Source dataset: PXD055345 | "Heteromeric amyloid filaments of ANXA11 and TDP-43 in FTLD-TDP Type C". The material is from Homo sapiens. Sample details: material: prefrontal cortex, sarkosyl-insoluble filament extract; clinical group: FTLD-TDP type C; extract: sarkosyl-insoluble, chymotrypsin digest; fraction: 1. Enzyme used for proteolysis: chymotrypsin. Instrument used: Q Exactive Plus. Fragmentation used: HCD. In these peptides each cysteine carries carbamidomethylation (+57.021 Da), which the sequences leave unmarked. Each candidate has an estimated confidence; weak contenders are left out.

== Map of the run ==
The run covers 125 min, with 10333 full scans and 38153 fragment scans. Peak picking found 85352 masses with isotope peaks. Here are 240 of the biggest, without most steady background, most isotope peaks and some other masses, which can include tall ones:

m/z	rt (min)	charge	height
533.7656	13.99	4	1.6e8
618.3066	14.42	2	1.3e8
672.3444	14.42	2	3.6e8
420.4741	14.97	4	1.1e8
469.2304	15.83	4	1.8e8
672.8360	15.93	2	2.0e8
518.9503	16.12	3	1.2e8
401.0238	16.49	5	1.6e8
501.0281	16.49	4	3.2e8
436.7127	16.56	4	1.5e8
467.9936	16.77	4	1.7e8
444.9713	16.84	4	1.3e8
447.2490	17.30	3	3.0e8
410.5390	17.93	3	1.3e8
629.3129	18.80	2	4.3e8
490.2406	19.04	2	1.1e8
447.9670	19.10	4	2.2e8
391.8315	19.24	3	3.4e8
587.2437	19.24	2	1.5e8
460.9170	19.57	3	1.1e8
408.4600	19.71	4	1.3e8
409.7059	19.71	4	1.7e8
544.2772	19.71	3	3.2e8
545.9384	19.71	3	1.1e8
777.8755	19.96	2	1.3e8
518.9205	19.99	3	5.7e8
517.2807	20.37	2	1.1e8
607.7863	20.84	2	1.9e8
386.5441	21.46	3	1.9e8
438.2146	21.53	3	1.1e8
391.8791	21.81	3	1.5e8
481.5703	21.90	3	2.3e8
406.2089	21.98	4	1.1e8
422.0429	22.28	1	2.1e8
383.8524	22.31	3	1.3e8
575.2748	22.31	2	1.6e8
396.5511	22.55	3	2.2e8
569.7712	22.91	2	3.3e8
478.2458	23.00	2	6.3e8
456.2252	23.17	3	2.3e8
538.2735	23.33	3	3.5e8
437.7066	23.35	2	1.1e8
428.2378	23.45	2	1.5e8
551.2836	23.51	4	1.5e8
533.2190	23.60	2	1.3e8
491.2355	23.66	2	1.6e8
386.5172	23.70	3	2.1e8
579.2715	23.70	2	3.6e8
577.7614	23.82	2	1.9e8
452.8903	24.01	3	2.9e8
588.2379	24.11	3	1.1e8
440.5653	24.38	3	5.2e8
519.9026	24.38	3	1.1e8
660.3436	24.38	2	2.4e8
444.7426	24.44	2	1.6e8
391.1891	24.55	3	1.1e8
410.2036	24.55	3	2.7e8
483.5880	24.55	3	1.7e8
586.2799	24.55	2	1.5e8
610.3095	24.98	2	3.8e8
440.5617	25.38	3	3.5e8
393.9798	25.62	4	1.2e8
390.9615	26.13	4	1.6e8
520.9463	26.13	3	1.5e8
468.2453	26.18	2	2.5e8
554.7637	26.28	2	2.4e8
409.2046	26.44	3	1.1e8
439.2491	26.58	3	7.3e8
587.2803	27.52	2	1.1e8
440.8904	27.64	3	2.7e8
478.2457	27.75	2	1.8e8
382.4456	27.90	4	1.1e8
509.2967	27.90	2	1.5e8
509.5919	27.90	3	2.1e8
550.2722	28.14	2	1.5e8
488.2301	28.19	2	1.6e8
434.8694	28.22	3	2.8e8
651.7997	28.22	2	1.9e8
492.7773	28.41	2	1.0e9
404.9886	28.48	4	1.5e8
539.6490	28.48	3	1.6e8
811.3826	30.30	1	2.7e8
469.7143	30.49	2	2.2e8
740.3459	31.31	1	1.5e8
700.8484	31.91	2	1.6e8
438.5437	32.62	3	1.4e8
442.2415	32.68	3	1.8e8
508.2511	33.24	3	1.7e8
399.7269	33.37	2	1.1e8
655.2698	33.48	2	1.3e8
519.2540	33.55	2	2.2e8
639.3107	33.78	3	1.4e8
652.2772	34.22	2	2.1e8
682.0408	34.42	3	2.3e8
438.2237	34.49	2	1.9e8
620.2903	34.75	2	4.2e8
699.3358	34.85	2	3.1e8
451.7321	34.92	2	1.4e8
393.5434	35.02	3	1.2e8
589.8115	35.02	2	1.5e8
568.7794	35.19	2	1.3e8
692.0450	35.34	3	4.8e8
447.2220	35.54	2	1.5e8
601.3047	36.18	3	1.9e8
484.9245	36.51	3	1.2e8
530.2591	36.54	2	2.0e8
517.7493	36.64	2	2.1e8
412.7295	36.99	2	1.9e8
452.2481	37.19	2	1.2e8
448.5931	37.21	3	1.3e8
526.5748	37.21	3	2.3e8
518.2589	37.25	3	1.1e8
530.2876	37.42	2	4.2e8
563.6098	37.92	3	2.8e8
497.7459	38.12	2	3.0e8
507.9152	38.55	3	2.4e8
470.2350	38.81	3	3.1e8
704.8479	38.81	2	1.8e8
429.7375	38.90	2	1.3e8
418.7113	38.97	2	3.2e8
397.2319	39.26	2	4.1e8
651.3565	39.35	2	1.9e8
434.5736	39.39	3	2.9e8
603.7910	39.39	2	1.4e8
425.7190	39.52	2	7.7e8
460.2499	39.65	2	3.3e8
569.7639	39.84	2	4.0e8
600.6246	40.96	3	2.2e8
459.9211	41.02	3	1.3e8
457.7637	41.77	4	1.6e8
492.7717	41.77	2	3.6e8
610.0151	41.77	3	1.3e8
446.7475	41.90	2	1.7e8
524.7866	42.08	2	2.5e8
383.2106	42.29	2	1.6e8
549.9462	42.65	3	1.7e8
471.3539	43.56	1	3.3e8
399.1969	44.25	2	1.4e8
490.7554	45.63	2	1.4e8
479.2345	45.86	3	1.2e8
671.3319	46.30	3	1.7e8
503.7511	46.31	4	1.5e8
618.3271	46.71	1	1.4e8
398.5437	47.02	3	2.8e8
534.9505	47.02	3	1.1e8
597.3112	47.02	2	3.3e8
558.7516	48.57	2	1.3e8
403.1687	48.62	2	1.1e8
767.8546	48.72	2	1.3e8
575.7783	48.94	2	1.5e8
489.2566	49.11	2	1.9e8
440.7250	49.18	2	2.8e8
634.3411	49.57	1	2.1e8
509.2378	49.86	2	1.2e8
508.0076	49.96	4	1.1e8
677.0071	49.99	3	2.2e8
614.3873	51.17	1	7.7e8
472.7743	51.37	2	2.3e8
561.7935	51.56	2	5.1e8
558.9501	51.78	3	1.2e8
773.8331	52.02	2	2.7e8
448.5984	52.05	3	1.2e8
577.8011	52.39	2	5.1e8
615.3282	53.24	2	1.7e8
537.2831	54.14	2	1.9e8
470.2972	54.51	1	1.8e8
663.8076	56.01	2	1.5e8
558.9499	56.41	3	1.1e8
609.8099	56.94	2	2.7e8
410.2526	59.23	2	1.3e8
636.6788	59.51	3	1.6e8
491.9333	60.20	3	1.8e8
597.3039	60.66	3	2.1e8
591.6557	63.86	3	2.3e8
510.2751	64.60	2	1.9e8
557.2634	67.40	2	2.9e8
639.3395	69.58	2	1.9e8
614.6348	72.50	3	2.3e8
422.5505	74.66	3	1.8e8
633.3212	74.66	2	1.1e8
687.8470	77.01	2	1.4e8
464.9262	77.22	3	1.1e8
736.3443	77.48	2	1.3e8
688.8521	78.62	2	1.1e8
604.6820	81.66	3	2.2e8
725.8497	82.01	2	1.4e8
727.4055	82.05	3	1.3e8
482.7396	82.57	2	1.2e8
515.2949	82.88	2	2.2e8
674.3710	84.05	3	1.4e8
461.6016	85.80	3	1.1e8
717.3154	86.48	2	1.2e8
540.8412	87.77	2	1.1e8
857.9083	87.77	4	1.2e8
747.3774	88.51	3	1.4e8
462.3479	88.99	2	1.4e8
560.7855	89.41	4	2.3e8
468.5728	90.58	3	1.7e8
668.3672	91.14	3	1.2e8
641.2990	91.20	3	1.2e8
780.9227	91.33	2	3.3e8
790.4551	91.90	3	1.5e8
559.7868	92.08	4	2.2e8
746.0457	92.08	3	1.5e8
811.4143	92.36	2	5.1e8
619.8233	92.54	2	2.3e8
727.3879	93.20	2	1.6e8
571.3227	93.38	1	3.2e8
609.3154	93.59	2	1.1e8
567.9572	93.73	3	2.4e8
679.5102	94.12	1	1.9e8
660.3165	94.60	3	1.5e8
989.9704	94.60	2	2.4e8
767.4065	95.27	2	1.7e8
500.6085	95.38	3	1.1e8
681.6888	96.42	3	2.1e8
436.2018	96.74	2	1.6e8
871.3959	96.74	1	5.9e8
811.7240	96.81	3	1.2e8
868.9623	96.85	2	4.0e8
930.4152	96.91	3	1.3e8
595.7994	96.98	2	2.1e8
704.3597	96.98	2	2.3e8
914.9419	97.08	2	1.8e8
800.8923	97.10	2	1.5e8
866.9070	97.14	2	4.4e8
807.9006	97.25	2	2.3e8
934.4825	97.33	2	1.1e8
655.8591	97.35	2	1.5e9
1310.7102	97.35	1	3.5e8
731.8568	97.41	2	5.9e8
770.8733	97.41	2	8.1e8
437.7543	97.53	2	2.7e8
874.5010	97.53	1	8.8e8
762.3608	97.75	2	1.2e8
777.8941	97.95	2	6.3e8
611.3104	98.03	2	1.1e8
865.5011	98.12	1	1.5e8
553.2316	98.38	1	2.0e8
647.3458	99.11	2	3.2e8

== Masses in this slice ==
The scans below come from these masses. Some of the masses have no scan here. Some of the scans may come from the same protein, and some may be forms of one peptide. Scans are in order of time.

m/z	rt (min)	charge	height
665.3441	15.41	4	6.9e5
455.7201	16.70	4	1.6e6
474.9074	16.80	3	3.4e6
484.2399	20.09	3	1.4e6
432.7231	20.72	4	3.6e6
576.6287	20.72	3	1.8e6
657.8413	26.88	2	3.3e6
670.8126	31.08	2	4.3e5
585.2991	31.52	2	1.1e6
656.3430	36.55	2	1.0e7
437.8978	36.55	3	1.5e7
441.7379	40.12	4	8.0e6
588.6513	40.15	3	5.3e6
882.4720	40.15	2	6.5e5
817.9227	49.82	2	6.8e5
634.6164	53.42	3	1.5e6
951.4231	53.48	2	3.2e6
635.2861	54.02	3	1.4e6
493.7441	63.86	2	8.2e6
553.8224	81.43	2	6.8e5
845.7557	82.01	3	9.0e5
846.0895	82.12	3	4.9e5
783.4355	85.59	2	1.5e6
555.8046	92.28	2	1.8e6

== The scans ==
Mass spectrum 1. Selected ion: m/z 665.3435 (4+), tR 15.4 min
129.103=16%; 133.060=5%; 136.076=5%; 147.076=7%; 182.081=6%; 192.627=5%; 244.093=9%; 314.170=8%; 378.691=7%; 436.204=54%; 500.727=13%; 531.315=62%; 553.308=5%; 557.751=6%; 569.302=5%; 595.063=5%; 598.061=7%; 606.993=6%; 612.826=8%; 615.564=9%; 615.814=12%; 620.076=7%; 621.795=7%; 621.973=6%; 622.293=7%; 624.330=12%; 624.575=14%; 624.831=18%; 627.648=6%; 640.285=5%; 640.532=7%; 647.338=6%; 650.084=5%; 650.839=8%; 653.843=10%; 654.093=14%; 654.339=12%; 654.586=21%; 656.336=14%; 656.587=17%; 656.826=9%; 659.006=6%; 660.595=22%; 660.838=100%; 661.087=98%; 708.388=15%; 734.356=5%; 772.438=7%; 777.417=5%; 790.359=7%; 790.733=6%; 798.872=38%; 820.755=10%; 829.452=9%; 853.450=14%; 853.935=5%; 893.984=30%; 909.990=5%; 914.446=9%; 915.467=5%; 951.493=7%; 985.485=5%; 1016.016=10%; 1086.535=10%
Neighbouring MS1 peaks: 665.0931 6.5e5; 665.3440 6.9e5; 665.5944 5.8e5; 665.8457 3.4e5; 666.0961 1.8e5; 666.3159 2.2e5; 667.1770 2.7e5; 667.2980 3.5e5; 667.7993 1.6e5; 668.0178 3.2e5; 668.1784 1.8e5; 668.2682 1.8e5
Proposed sequence: ARRNEEDENKPQEKRPRAVTAY at M+1
ID confidence: confident, 99%
Alternatives: none close
Protein: Uncharacterized protein KIAA0513 (KIAA0513, O60268)
Fragment matches:
136.076  imm Y
182.081  y1
192.627  b3(2+)
244.093  NE internal
314.170  b5(2+)
378.691  b6(2+)
436.204  b7(2+)
500.727  b8(2+)
531.315  y9(2+)
553.308  y14(3+)
557.751  b9(2+)
621.795  b10(2+)
622.293  b10(2+) iso1
627.648  b15(3+)
647.338  y21(4+)
660.595  prec-H2O(4+)
660.838  prec-NH3(4+)
661.087  prec-NH3(4+) iso1
708.388  y12(2+)
734.356  b12(2+)
772.438  y13(2+)
790.359  b13-NH3(2+)
798.872  b13(2+)
893.984  y15(2+)
951.493  y16(2+)
1016.016  y17(2+)

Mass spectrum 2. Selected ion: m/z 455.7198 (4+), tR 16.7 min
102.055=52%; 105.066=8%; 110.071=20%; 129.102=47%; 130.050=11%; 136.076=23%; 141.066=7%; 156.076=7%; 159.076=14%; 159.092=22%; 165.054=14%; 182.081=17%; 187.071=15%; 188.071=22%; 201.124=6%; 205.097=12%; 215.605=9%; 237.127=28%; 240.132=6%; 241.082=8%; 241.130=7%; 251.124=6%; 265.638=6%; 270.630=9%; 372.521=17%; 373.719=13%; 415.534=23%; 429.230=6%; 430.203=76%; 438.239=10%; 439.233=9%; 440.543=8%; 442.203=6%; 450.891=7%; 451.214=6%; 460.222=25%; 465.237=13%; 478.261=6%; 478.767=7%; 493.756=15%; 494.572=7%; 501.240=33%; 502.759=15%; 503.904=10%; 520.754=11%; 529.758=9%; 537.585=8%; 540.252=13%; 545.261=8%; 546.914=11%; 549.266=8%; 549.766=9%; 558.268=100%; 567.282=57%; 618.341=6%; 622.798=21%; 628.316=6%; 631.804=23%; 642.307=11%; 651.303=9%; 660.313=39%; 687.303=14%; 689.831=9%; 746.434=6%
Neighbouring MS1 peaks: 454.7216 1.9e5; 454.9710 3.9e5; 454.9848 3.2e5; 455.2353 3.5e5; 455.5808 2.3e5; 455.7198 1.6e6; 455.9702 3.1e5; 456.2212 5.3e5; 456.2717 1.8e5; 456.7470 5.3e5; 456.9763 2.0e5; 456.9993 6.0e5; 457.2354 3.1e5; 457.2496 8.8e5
Proposed sequence: TRGDAGEEEEKREKW
ID confidence: confident, 99%
Alternatives: none close
Protein: Uncharacterized protein KIAA0513 (KIAA0513, O60268)
Fragment matches:
102.055  imm E
159.076  DA-CO internal
159.092  imm W
187.071  DA internal
205.097  y1
215.605  b4(2+)
241.130  b2-NH3
251.124  b5(2+)
270.630  b6-H2O(2+)
373.719  y5(2+)
429.230  y6-H2O(2+)
430.203  b4
438.239  y6(2+)
440.543  y10(3+)
451.214  prec-H2O(4+)
493.756  y7-H2O(2+)
501.240  b5
502.759  y7(2+)
540.252  b6-H2O
558.268  b6
567.282  y8(2+)
618.341  y4
622.798  y9-H2O(2+)
631.804  y9(2+)
651.303  y10-H2O(2+)
660.313  y10(2+)
687.303  b7
746.434  y5

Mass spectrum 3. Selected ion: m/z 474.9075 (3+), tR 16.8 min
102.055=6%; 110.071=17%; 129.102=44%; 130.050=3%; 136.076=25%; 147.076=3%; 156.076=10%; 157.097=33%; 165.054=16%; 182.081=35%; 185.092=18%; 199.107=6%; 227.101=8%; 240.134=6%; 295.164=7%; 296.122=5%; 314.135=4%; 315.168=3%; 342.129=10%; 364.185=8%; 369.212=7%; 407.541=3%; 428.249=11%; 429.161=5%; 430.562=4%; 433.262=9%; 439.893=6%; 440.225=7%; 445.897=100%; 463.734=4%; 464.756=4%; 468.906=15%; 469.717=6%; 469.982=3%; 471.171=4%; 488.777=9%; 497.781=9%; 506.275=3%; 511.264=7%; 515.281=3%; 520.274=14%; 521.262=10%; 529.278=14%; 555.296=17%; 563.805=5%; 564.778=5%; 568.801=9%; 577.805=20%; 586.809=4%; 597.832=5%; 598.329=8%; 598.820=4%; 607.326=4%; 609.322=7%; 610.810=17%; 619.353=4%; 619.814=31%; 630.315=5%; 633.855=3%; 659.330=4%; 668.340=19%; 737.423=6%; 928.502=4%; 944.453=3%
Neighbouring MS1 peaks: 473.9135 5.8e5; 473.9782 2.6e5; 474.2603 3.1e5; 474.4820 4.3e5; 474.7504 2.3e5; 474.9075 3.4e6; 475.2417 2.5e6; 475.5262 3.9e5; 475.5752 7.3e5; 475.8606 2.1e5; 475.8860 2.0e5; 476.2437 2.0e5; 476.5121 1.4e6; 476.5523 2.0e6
Proposed sequence: SPEDEKKGEKIY
ID confidence: confident, 99%
Alternatives: none close
Protein: Uncharacterized protein KIAA0513 (KIAA0513, O60268)
Fragment matches:
102.055  imm E
136.076  imm Y
157.097  a2
182.081  y1
185.092  b2
199.107  PE-CO internal
227.101  PE internal
295.164  y2
296.122  b3-H2O
314.135  b3
315.168  KGE internal
342.129  PED internal
369.212  y6(2+)
428.249  GEKI internal
429.161  b4
433.262  y7(2+)
445.897  y11(3+)
468.906  prec-H2O(3+)
471.171  PEDE internal
488.777  y8-H2O(2+)
497.781  y8(2+)
555.296  y9(2+)
564.778  b10(2+)
609.322  y5
610.810  y10-H2O(2+)
619.814  y10(2+)
659.330  y11-H2O(2+)
668.340  y11(2+)
737.423  y6

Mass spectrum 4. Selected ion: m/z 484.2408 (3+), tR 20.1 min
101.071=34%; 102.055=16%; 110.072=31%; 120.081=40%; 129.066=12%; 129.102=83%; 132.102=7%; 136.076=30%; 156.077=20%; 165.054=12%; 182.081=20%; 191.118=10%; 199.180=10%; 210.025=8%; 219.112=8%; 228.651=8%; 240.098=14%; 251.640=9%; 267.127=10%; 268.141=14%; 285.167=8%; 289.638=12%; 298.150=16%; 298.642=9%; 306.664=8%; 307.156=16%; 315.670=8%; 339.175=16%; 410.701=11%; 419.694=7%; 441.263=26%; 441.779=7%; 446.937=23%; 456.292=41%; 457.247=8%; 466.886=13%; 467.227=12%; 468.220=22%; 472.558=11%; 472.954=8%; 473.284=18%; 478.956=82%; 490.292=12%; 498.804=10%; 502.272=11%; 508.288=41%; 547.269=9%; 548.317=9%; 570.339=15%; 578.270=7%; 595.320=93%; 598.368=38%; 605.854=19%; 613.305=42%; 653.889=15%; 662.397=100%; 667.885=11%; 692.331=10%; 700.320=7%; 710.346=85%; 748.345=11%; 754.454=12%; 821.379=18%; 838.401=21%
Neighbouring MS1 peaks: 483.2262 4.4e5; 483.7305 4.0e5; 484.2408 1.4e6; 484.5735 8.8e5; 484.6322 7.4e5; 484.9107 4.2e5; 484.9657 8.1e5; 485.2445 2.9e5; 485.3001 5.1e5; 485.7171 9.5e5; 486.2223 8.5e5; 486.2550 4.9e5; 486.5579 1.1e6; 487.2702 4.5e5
Proposed sequence: QRAEQQDSGRLY
ID confidence: confident, 99%
Alternatives: none close
Protein: Cell cycle and apoptosis regulator protein 2 (CCAR2, Q8N163)
Fragment matches:
101.071  a1
102.055  imm E
136.076  imm Y
182.081  y1
268.141  b2-NH3
285.167  b2
298.150  b5-H2O(2+)
298.642  b5-NH3(2+)
307.156  b5(2+)
339.175  b3-NH3
410.701  y7-H2O(2+)
419.694  b7-H2O(2+)
468.220  b4-NH3
508.288  y4
595.320  y5
613.305  b5
692.331  y6-H2O
710.346  y6
821.379  y7-NH3
838.401  y7

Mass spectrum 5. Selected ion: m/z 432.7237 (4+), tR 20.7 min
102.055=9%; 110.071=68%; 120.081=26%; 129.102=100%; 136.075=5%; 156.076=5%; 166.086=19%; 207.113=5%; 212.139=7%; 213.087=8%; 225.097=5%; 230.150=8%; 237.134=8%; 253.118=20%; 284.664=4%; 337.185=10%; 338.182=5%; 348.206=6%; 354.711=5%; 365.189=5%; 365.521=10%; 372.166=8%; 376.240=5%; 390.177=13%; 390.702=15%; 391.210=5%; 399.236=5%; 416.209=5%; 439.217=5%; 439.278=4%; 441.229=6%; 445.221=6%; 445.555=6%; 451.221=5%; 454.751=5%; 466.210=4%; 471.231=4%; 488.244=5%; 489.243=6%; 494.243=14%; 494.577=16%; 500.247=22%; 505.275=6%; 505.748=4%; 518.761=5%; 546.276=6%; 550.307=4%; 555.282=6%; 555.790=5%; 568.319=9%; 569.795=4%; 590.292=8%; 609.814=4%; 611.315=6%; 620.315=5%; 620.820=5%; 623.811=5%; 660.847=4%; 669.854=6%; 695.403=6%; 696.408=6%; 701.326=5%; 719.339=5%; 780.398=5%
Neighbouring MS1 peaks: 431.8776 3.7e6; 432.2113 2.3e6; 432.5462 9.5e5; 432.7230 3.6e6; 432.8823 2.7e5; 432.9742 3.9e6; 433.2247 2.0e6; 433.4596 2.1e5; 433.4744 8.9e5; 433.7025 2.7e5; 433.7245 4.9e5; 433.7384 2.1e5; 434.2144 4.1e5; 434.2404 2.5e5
Proposed sequence: TKPRGKEPDETVHSF
ID confidence: confident, 99%
Alternatives: none close
Protein: Protoporphyrinogen oxidase (PPOX, P50336)
Fragment matches:
102.055  imm E
110.071  imm H
120.081  imm F
166.086  y1
212.139  b2-H2O
213.087  PD internal
225.097  HS internal
230.150  b2
237.134  VH internal
253.118  y2
337.185  b9(3+)
338.182  TVH internal
372.166  y3-H2O
390.177  y3
399.236  b7(2+)
439.278  KPRG internal
466.210  y8(2+)
471.231  y4-H2O
489.243  y4
500.247  y13(3+)
505.275  b9(2+)
568.319  PRGKE internal
569.795  b10(2+)
590.292  y5
611.315  b11-H2O(2+)
620.315  b11(2+)
620.820  b11(2+) iso1
660.847  b12-H2O(2+)
669.854  b12(2+)
701.326  y6-H2O
719.339  y6

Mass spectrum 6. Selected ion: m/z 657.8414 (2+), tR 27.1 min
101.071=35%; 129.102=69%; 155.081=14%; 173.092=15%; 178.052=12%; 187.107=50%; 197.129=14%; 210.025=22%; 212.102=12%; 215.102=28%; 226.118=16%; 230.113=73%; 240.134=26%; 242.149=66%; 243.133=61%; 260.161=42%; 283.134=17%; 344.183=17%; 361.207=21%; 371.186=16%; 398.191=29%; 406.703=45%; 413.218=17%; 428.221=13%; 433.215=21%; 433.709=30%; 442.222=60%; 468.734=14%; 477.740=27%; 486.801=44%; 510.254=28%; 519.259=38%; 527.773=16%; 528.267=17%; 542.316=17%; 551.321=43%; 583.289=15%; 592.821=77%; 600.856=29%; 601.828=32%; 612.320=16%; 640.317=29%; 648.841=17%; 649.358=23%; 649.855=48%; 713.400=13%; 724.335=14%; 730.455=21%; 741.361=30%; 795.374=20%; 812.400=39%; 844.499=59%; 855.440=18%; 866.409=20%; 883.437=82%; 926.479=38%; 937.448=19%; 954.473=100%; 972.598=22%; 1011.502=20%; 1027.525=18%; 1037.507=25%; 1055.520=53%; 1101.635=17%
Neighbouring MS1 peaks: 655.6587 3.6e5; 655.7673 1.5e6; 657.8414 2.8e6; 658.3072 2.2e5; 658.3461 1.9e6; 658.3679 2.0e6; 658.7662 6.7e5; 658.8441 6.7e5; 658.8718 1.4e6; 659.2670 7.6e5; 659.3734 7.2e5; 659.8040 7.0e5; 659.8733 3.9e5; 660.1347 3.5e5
Proposed sequence: QQRAQEAAATQL
ID confidence: confident, 99%
Alternatives: none close
Protein: Protoporphyrinogen oxidase (PPOX, P50336)
Fragment matches:
101.071  a1
155.081  AT-H2O internal
173.092  AT internal
212.102  TQ-H2O internal
230.113  TQ internal
242.149  y2-H2O
243.133  y2-NH3
260.161  y2
344.183  y3-NH3
361.207  y3
371.186  b6(2+)
398.191  b7-NH3(2+)
406.703  b7(2+)
433.215  b8-H2O(2+)
433.709  b8-NH3(2+)
442.222  b8(2+)
468.734  b9-H2O(2+)
477.740  b9(2+)
519.259  b10-H2O(2+)
528.267  b10(2+)
583.289  b11-H2O(2+)
612.320  b5
648.841  prec-H2O(2+)
724.335  b6-NH3
741.361  b6
795.374  b7-NH3
812.400  b7
855.440  a8
866.409  b8-NH3
883.437  b8
926.479  a9
937.448  b9-NH3
954.473  b9
1027.525  a10
1037.507  b10-H2O
1055.520  b10
Likely interfering peptide: DVEKNNSRIKL (2+, m/z 658.37): b2 215.102, y6 730.455, y7 844.499, y8 972.598, y9 1101.635

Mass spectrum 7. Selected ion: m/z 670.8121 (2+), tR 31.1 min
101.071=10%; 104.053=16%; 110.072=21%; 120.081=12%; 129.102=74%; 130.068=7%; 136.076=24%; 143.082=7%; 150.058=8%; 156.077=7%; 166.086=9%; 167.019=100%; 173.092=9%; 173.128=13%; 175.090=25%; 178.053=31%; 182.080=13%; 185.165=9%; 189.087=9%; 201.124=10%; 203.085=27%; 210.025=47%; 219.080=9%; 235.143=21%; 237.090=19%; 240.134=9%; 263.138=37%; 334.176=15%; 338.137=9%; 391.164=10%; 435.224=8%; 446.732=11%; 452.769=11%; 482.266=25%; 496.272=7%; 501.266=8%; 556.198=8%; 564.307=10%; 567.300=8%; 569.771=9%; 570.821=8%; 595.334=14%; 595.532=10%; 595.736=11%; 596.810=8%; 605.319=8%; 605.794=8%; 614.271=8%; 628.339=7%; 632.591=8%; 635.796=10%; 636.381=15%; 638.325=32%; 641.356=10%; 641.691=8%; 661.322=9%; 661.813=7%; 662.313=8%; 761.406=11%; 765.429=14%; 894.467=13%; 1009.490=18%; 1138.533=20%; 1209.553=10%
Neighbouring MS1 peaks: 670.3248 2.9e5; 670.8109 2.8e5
Proposed sequence: MAEDEEGYRKL
ID confidence: confident, 99%
Alternatives: none close
Protein: SWI/SNF-related matrix-associated actin-dependent regulator of chromatin subfamily A member 2 (SMARCA2, P51531) (or a close relative)
Fragment matches:
104.053  imm M
136.076  imm Y
175.090  a2
203.085  b2
569.771  y9(2+)
636.381  y5
765.429  y6
894.467  y7
1009.490  y8
1138.533  y9

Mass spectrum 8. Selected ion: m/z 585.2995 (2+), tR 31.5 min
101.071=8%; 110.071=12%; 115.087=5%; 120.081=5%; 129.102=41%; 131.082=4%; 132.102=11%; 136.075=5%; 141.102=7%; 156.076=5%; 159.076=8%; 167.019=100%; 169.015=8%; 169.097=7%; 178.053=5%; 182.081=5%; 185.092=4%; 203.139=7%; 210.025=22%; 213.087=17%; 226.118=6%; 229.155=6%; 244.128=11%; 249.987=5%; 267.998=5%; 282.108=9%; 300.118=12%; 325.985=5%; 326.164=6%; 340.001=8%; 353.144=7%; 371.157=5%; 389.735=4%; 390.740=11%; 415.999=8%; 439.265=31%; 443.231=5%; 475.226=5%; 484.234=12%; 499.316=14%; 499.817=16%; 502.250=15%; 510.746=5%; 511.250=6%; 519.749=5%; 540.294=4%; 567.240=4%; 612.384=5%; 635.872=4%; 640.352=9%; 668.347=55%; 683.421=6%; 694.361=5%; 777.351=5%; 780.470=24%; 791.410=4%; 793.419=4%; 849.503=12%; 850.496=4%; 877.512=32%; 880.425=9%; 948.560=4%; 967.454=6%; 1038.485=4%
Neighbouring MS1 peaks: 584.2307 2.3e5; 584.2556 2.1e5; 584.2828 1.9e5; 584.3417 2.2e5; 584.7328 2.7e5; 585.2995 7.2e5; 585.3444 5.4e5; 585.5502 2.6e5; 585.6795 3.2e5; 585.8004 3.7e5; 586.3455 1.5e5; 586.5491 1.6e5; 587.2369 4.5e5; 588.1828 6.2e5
Proposed sequence: GAGRTPQPDSAL
ID confidence: confident, 99%
Alternatives: none close
Protein: Protoporphyrinogen oxidase (PPOX, P50336)
Fragment matches:
101.071  a2
132.102  y1
203.139  y2
282.108  PDS-H2O internal
300.118  PDS internal
326.164  b7-NH3(2+)
371.157  PDSA internal
443.231  b5
475.226  b10-H2O(2+)
484.234  b10(2+)
502.250  y5
510.746  b11-H2O(2+)
519.749  b11(2+)
540.294  b6
640.352  a7
668.347  b7
880.425  b9
967.454  b10
1038.485  b11

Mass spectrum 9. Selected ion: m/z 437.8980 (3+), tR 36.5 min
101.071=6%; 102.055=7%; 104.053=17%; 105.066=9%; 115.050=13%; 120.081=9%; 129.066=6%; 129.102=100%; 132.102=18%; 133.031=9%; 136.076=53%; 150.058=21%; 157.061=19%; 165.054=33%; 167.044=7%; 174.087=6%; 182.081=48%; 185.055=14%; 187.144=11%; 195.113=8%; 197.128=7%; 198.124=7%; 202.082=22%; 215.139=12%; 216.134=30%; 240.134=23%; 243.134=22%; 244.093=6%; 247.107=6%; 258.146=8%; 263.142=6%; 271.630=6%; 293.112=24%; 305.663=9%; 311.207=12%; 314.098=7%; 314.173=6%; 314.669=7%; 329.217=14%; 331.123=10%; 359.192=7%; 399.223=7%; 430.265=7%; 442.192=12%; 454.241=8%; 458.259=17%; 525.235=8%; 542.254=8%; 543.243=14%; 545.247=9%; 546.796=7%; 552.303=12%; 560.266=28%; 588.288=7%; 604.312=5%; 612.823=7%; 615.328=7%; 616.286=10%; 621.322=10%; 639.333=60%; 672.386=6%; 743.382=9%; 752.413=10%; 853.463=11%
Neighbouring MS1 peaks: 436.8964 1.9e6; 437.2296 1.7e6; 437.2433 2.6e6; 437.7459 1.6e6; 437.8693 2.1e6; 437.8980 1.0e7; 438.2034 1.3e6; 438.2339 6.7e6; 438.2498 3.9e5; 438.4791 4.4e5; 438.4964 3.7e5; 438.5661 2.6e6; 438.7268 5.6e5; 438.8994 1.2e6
Proposed sequence: SNEKTISKLEY
ID confidence: confident, 99%
Alternatives: none close
Protein: Acylphosphatase-2 (ACYP2, P14621)
Fragment matches:
102.055  imm E
136.076  imm Y
174.087  a2
182.081  y1
185.055  b2-NH3
202.082  b2
271.630  b5-H2O(2+)
293.112  y2-H2O
311.207  ISK-H2O internal
314.098  b3-NH3
329.217  ISK internal
331.123  b3
359.192  EKT internal
430.265  KTIS internal
442.192  b4-NH3
458.259  SKLE internal
542.254  b5-H2O
543.243  b5-NH3
546.796  y9-H2O(2+)
552.303  y4
560.266  b5
604.312  y10-NH3(2+)
612.823  y10(2+)
621.322  y5-H2O
639.333  y5
752.413  y6
853.463  y7

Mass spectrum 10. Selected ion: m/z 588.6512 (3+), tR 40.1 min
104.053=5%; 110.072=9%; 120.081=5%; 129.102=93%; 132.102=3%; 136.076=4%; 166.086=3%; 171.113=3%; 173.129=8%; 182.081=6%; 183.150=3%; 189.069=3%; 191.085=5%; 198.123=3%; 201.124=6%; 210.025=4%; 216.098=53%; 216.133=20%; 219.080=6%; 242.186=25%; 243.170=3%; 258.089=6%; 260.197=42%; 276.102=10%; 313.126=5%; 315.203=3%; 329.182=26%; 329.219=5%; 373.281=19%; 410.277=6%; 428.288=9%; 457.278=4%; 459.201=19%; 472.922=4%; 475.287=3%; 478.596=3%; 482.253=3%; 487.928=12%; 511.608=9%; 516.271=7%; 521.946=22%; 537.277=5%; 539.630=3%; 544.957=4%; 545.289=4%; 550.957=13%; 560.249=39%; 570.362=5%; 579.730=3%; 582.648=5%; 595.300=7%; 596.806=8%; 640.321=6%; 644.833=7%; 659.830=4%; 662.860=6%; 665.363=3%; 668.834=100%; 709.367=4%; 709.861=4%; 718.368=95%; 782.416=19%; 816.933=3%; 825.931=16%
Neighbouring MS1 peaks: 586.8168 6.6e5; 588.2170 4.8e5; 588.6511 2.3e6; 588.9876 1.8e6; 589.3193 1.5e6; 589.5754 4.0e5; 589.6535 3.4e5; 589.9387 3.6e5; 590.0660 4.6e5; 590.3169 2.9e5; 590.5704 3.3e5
Proposed sequence: LSKVGSPSSRIDRTNF
ID confidence: confident, 99%
Alternatives: none close
Protein: Acylphosphatase-2 (ACYP2, P14621)
Fragment matches:
120.081  imm F
166.086  y1
173.129  a2
201.124  b2
315.203  SKV internal
329.219  b3
410.277  b4-H2O
428.288  b4
521.946  y14(3+)
537.277  y4
550.957  y15(3+)
582.648  prec-H2O(3+)
596.806  y10(2+)
640.321  y11(2+)
659.830  y12-H2O(2+)
668.834  y12(2+)
709.367  y13-H2O(2+)
709.861  y13-NH3(2+)
718.368  y13(2+)
782.416  y14(2+)
816.933  y15-H2O(2+)
825.931  y15(2+)

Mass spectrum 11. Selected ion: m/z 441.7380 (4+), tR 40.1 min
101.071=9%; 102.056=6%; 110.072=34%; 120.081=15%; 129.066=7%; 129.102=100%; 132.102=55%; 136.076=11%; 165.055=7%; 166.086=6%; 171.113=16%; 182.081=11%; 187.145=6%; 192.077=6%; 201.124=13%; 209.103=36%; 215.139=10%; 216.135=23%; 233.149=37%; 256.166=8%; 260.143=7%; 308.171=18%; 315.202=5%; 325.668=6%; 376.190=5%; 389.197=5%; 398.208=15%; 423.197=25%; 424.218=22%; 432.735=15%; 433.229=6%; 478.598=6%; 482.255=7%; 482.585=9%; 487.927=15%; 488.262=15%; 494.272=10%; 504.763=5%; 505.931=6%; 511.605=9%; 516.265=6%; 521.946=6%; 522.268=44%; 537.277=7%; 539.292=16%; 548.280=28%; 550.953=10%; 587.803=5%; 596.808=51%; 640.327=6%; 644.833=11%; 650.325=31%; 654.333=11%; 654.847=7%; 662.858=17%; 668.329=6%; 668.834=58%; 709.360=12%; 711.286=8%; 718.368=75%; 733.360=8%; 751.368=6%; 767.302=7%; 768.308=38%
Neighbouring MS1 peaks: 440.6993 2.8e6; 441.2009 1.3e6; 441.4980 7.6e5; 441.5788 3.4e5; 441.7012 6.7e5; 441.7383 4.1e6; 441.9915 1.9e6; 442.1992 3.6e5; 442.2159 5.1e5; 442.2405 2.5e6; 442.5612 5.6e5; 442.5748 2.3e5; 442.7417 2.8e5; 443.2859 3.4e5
The same neutral mass as scan 10, in a different charge state and at about the same time. Recurring here: that scan's y1, y4, y10(2+), y11(2+), y12(2+), y13(2+), y14(3+) and y15(3+).
Proposed sequence: LSKVGSPSSRIDRTNF
ID confidence: confident, 99%
Alternatives: none close
Protein: Acylphosphatase-2 (ACYP2, P14621)
Fragment matches:
120.081  imm F
166.086  y1
201.124  b2
315.202  SKV internal
398.208  y10(3+)
504.763  y8(2+)
521.946  y14(3+)
537.277  y4
548.280  y9(2+)
550.953  y15(3+)
587.803  y10-H2O(2+)
596.808  y10(2+)
640.327  y11(2+)
668.834  y12(2+)
709.360  y13-H2O(2+)
718.368  y13(2+)

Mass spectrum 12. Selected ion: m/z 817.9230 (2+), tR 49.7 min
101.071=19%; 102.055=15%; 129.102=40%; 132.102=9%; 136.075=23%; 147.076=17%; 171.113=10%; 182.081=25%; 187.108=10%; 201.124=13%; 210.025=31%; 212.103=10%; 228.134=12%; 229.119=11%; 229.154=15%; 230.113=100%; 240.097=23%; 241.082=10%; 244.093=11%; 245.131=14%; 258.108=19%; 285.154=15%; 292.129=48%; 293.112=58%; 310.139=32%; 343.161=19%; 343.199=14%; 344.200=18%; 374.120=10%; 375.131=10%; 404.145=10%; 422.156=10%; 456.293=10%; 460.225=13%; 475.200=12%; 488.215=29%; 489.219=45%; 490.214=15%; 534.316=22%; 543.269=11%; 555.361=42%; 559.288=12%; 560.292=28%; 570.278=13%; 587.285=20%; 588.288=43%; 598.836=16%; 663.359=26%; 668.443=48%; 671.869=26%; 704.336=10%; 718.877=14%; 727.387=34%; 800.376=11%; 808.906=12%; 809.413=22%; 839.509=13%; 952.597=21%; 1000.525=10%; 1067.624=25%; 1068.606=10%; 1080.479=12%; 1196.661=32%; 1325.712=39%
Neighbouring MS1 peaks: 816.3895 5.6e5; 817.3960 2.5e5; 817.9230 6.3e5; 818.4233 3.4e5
Proposed sequence: KKQAVIGNLDEEQY
ID confidence: confident, 99%
Alternatives: none close
Protein: Uncharacterized protein KIAA0513 (KIAA0513, O60268)
Fragment matches:
101.071  imm Q
102.055  imm E
136.075  imm Y
182.081  y1
285.154  IGN internal
292.129  y2-H2O
293.112  y2-NH3
310.139  y2
343.161  NLD internal
374.120  DEE internal
422.156  y3-NH3
456.293  b4
534.316  b10(2+)
555.361  b5
598.836  b11(2+)
663.359  b12(2+)
668.443  b6
718.877  b13-NH3(2+)
727.387  b13(2+)
808.906  prec-H2O(2+)
809.413  prec-NH3(2+)
839.509  b8
952.597  b9
1067.624  b10
1080.479  y9
1196.661  b11
1325.712  b12

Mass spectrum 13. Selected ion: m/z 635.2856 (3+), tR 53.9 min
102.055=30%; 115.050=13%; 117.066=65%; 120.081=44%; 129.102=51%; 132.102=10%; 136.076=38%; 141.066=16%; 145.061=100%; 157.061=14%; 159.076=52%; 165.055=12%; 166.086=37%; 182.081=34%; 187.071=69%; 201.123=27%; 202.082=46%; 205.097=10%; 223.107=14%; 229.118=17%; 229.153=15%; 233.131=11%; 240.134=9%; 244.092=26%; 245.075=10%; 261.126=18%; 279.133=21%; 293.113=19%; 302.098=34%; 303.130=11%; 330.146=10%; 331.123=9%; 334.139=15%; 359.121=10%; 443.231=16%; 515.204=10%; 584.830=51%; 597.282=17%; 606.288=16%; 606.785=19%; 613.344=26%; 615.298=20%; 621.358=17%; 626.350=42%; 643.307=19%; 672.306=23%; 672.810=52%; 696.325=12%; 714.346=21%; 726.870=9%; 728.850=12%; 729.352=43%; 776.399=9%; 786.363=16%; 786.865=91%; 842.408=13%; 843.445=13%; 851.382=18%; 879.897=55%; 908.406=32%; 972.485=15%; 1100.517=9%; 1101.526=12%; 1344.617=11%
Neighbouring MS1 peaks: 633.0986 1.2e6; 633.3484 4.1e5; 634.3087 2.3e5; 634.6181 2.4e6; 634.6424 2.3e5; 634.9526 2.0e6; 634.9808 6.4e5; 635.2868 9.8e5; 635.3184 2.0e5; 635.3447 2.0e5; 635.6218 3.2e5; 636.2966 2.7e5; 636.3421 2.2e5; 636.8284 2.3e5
Proposed sequence: SGGEDLDQEEKAKFGEY at M+2
ID confidence: confident, 99%
Alternatives: none close
Protein: Uncharacterized protein KIAA0513 (KIAA0513, O60268)
Fragment matches:
102.055  imm E
117.066  a2
120.081  imm F
136.076  imm Y
145.061  b2
182.081  y1
202.082  b3
244.092  GGE internal
293.113  y2-H2O
302.098  GED internal
303.130  a4
331.123  b4
334.139  FGE internal
359.121  GGED internal
643.307  y5
672.306  y11(2+)
672.810  y11(2+) iso1
714.346  y6
728.850  y12(2+)
729.352  y12(2+) iso1
786.363  y13(2+)
786.865  y13(2+) iso1
1100.517  y9
1101.526  y9 iso1

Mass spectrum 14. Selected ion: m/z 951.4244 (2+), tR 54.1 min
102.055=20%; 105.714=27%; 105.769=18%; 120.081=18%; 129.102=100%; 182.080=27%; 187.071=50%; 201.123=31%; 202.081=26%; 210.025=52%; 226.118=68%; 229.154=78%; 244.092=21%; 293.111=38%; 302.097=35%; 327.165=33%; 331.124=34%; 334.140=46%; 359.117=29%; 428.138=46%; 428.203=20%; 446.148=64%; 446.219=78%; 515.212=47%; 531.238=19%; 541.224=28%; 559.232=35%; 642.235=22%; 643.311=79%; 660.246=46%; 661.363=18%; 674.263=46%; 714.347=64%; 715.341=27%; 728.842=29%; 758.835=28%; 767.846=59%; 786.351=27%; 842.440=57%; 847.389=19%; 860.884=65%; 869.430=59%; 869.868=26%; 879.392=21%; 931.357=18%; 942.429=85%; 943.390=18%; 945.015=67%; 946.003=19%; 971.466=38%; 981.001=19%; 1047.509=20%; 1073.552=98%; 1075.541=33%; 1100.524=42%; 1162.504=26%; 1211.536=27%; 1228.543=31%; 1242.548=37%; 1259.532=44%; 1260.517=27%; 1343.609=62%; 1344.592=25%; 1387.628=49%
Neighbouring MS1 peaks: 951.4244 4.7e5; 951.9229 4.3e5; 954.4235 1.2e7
Proposed sequence: SGGEDLDQEEKAKFGEY
ID confidence: confident, 99%
Alternatives: none close
Protein: Uncharacterized protein KIAA0513 (KIAA0513, O60268)
Fragment matches:
102.055  imm E
120.081  imm F
182.080  y1
187.071  GE internal
202.081  b3
244.092  DQ internal
293.111  y2-H2O
302.097  GED internal
331.124  b4
334.140  FGE internal
359.117  GGED internal
428.138  b5-H2O
446.148  b5
515.212  y4
531.238  a6
541.224  b6-H2O
559.232  b6
643.311  y5
674.263  b7
714.347  y6
728.842  y12(2+)
758.835  b14-H2O(2+)
767.846  b14(2+)
786.351  y13(2+)
842.440  y7
860.884  b16(2+)
879.392  y15(2+)
931.357  b9
942.429  prec-H2O(2+)
971.466  y8
1100.524  y9
1211.536  y10-NH3
1259.532  b12
1343.609  y11
1387.628  b13

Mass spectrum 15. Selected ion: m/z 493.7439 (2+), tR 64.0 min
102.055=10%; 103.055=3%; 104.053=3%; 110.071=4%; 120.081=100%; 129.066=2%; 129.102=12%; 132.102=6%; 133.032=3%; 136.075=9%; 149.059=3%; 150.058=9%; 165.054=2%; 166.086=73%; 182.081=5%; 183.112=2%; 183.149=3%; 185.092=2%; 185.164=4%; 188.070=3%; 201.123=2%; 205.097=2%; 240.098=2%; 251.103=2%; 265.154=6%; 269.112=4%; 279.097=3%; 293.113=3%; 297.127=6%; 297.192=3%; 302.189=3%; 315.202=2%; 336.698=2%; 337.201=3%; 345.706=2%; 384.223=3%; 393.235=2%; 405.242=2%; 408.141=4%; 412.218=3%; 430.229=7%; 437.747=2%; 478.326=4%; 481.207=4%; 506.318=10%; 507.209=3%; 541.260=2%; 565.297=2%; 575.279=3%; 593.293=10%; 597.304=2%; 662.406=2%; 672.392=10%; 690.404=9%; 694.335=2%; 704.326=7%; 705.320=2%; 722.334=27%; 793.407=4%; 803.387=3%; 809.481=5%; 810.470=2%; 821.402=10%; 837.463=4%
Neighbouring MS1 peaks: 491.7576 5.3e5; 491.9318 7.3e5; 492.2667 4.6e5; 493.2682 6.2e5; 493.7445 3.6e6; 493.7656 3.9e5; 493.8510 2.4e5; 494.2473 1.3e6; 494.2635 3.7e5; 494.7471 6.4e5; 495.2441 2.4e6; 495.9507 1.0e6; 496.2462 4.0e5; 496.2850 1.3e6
Proposed sequence: KSVDYEVF
ID confidence: confident, 99%
Alternatives: none close
Protein: Acylphosphatase-2 (ACYP2, P14621)
Fragment matches:
102.055  imm E
120.081  imm F
136.075  imm Y
166.086  y1
251.103  DY-CO internal
265.154  y2
279.097  DY internal
293.113  YE internal
297.192  b3-H2O
315.202  b3
408.141  DYE internal
412.218  b4-H2O
430.229  b4
507.209  VDYE internal
565.297  a5
575.279  b5-H2O
593.293  b5
694.335  a6
704.326  b6-H2O
722.334  b6
793.407  a7
803.387  b7-H2O
821.402  b7

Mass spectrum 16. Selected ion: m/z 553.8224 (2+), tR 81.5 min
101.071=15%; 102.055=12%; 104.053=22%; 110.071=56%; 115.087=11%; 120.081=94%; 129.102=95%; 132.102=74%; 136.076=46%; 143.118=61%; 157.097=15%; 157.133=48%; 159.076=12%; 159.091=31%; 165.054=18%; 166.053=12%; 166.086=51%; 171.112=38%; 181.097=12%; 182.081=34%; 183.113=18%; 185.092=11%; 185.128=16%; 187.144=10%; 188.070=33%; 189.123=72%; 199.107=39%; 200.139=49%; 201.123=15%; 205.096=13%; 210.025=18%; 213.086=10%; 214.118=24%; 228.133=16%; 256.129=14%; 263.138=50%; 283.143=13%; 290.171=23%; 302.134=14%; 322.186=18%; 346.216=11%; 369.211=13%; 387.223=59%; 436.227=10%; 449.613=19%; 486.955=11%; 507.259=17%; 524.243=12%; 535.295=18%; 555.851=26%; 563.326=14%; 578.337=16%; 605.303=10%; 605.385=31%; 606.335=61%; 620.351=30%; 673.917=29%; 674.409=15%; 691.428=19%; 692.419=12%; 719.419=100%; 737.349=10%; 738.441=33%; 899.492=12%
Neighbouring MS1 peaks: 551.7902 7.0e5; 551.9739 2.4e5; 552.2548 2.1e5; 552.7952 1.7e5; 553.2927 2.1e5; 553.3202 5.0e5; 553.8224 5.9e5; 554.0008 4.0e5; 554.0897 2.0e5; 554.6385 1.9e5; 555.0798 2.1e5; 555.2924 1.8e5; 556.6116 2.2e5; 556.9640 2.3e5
Proposed sequence: VGGALHALPTGL at M+1
ID confidence: confident, 99%
Alternatives: none close
Protein: Protoporphyrinogen oxidase (PPOX, P50336)
Fragment matches:
110.071  imm H
129.102  a2
132.102  y1
157.097  b2
171.112  y2-H2O
189.123  y2
214.118  b3
256.129  PTG internal
290.171  y3
322.186  ALH internal
369.211  y4-H2O
387.223  y4
535.295  b6
578.337  a7
606.335  b7
691.428  a8
719.419  b8

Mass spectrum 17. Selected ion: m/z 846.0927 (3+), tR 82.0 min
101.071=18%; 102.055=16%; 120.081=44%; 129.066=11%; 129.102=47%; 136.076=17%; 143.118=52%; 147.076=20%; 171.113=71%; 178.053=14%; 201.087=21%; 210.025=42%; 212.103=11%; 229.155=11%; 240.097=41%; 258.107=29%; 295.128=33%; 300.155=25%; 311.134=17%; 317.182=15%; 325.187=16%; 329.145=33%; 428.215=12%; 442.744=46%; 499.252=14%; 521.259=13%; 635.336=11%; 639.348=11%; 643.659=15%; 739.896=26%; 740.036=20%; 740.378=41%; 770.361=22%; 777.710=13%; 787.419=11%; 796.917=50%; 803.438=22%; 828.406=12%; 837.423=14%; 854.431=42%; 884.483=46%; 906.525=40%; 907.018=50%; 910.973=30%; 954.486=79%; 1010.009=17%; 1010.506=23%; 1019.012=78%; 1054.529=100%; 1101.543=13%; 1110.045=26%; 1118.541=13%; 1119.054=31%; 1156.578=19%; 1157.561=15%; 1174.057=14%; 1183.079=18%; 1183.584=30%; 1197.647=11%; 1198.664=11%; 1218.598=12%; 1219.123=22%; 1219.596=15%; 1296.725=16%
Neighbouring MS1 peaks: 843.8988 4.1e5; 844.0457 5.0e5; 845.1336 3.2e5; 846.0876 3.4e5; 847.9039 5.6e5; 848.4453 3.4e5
Proposed sequence: VAEQAESIDNPLHEAAKRGNLSW at M+1
ID confidence: fairly confident, 90%
Alternatives: none close
Protein: Osteoclast-stimulating factor 1 (OSTF1, Q92882)
Fragment matches:
101.071  imm Q
102.055  imm E
143.118  a2
171.113  b2
201.087  AE internal
212.103  NP internal
240.097  EQ-H2O internal
258.107  EQ internal
300.155  b3
311.134  AEQ-H2O internal
325.187  NPL internal
329.145  AEQ internal
428.215  b4
499.252  b5
739.896  y13(2+)
796.917  y14(2+)
828.406  b8
854.431  y15(2+)
910.973  y16(2+)
954.486  y17(2+)
1010.009  y18-H2O(2+)
1010.506  y18-H2O(2+) iso1
1019.012  y18(2+)
1054.529  y19(2+)
1110.045  y20-NH3(2+)
1183.079  y21(2+)
1183.584  y21(2+) iso1
1218.598  y22(2+)

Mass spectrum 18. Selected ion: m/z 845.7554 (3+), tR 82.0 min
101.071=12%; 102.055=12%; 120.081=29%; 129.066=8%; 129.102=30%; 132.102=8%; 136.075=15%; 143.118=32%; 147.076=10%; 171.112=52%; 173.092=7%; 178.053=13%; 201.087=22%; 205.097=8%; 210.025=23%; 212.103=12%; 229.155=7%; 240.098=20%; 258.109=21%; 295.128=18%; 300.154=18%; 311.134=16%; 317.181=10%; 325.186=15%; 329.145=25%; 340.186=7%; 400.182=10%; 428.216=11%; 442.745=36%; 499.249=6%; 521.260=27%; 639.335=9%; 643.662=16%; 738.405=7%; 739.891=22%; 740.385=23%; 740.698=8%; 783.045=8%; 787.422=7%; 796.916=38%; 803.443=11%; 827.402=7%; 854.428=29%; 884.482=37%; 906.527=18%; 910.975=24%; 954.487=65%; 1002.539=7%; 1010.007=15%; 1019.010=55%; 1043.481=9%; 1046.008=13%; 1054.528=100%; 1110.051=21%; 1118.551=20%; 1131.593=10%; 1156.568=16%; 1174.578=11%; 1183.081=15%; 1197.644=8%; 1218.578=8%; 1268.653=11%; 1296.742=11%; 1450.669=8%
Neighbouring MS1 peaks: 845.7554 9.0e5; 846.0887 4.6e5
Proposed sequence: VAEQAESIDNPLHEAAKRGNLSW
ID confidence: confident, 99%
Alternatives: none close
Protein: Osteoclast-stimulating factor 1 (OSTF1, Q92882)
Fragment matches:
101.071  imm Q
102.055  imm E
143.118  a2
171.112  b2
173.092  AE-CO internal
201.087  AE internal
205.097  y1
212.103  NP internal
240.098  EQ-H2O internal
258.109  EQ internal
300.154  b3
311.134  AEQ-H2O internal
325.186  NPL internal
329.145  AEQ internal
400.182  AEQA internal
428.216  b4
499.249  b5
739.891  y13(2+)
796.916  y14(2+)
854.428  y15(2+)
910.975  y16(2+)
954.487  y17(2+)
1002.539  y9
1010.007  y18-H2O(2+)
1019.010  y18(2+)
1046.008  y19-NH3(2+)
1054.528  y19(2+)
1110.051  y20-NH3(2+)
1118.551  y20(2+)
1131.593  y10
1174.578  y21-NH3(2+)
1183.081  y21(2+)
1218.578  y22(2+)
1268.653  y11

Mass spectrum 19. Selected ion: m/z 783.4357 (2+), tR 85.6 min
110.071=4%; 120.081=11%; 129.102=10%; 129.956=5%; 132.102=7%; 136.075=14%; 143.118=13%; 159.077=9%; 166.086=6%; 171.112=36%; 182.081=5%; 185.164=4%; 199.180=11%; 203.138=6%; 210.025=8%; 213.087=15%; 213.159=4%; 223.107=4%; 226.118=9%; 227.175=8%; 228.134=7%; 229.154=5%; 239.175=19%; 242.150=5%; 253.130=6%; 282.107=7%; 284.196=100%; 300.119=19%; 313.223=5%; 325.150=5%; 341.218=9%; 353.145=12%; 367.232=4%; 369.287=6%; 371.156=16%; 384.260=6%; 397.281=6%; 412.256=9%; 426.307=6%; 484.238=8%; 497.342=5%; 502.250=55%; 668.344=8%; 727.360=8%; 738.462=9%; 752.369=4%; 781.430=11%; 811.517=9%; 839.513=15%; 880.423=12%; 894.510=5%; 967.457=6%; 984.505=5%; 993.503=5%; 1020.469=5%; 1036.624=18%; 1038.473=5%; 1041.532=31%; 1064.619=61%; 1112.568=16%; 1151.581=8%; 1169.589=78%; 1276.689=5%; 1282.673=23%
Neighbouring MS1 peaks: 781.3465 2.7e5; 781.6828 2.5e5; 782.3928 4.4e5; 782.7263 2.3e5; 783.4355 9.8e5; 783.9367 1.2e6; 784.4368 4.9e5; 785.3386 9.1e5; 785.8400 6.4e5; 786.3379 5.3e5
Compared with scan 8, this peptide measures about 396.27 Da heavier. The peaks in common include that scan's y1, y2 and y5. Moved by the same mass: scan 8's b5 to 839.513 (b9 here), b7 to 1064.619 (b11 here), b9 to 1276.689 (b13 here).
Proposed sequence: GLLLGAGRTPQPDSAL
ID confidence: confident, 99%
Alternatives: none close
Protein: Protoporphyrinogen oxidase (PPOX, P50336)
Fragment matches:
132.102  y1
143.118  a2
159.077  SA internal
171.112  b2
199.180  LL-CO internal
203.138  y2
213.087  PD internal
226.118  PQ internal
227.175  LL internal
242.150  LGA internal
282.107  PDS-H2O internal
284.196  b3
300.119  PDS internal
369.287  a4
371.156  PDSA internal
397.281  b4
484.238  y5-H2O
502.250  y5
727.360  y7
738.462  b8
811.517  a9
839.513  b9
984.505  y9
1036.624  a11
1041.532  y10
1064.619  b11
1112.568  y11
1151.581  y12-H2O
1169.589  y12
1276.689  b13
1282.673  y13

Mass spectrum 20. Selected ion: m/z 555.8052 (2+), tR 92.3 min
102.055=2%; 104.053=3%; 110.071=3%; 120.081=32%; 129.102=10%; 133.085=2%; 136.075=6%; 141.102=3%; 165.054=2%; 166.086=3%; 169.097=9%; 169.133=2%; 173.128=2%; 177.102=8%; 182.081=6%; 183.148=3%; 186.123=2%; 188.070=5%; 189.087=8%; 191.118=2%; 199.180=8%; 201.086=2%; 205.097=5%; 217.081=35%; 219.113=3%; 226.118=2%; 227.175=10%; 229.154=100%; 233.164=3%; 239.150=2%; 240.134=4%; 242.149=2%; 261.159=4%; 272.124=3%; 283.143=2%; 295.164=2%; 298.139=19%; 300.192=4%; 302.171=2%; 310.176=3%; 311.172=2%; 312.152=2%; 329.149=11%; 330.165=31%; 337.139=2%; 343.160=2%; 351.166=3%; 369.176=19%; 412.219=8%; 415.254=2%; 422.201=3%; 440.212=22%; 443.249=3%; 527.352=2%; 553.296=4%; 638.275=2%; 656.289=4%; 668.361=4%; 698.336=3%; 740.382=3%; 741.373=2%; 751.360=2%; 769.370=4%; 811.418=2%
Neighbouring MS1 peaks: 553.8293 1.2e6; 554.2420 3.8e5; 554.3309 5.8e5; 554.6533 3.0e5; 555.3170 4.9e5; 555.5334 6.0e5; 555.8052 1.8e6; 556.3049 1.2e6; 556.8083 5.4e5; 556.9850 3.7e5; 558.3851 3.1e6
Proposed sequence: SELLPAEAAPL
ID confidence: confident, 99%
Alternatives: none close
Protein: Protoporphyrinogen oxidase (PPOX, P50336)
Fragment matches:
102.055  imm E
141.102  PA-CO internal
169.097  PA internal
189.087  a2
199.180  LL-CO internal
201.086  AE internal
217.081  b2
227.175  LL internal
229.154  y2
240.134  AAP internal
272.124  AEA internal
298.139  PAE internal
300.192  y3
302.171  a3
312.152  b3-H2O
330.165  b3
343.160  AEAA internal
369.176  PAEA internal
415.254  a4
440.212  PAEAA internal
443.249  b4
553.296  y6-H2O
668.361  y7
740.382  b7
811.418  b8

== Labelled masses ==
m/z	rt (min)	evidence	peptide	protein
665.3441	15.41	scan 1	ARRNEEDENKPQEKRPRAVTAY at M+1	KIAA0513
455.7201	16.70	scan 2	TRGDAGEEEEKREKW	KIAA0513
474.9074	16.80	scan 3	SPEDEKKGEKIY	KIAA0513
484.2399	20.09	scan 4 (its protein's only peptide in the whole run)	QRAEQQDSGRLY	CCAR2 (rests on one peptide)
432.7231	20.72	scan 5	TKPRGKEPDETVHSF	PPOX
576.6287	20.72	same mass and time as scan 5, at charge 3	TKPRGKEPDETVHSF	PPOX
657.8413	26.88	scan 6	QQRAQEAAATQL	PPOX
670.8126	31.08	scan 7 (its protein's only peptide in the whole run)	MAEDEEGYRKL	SMARCA2 (or a close relative) (rests on one peptide)
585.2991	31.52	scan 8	GAGRTPQPDSAL	PPOX
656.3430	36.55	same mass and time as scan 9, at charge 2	SNEKTISKLEY	ACYP2
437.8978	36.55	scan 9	SNEKTISKLEY	ACYP2
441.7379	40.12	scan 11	LSKVGSPSSRIDRTNF	ACYP2
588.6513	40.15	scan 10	LSKVGSPSSRIDRTNF	ACYP2
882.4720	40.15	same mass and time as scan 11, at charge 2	LSKVGSPSSRIDRTNF	ACYP2
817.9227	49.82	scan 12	KKQAVIGNLDEEQY	KIAA0513
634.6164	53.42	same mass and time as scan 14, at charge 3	SGGEDLDQEEKAKFGEY	KIAA0513
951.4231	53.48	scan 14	SGGEDLDQEEKAKFGEY	KIAA0513
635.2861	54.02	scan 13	SGGEDLDQEEKAKFGEY at M+2	KIAA0513
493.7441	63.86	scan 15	KSVDYEVF	ACYP2
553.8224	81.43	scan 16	VGGALHALPTGL at M+1	PPOX
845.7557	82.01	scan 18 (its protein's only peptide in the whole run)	VAEQAESIDNPLHEAAKRGNLSW	OSTF1 (rests on one peptide)
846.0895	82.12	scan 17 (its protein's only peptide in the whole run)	VAEQAESIDNPLHEAAKRGNLSW at M+1	OSTF1 (rests on one peptide)
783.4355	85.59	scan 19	GLLLGAGRTPQPDSAL	PPOX
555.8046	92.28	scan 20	SELLPAEAAPL	PPOX

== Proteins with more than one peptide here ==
- Scans 1, 2, 3, 12, 13 and 14: 5 peptides of Uncharacterized protein KIAA0513 (KIAA0513, O60268). These scans cover residues 108-124, 257-290, 326-340 and 385-398 of its 411 residues.
- Scans 5, 6, 8, 16, 19 and 20: 6 peptides of Protoporphyrinogen oxidase (PPOX, P50336). These scans cover residues 101-112, 135-149, 200-215, 292-302 and 390-401 of its 477 residues.
- Scans 9, 10, 11 and 15: 3 peptides of Acylphosphatase-2 (ACYP2, P14621). These scans cover residues 8-15 and 66-92 of its 99 residues.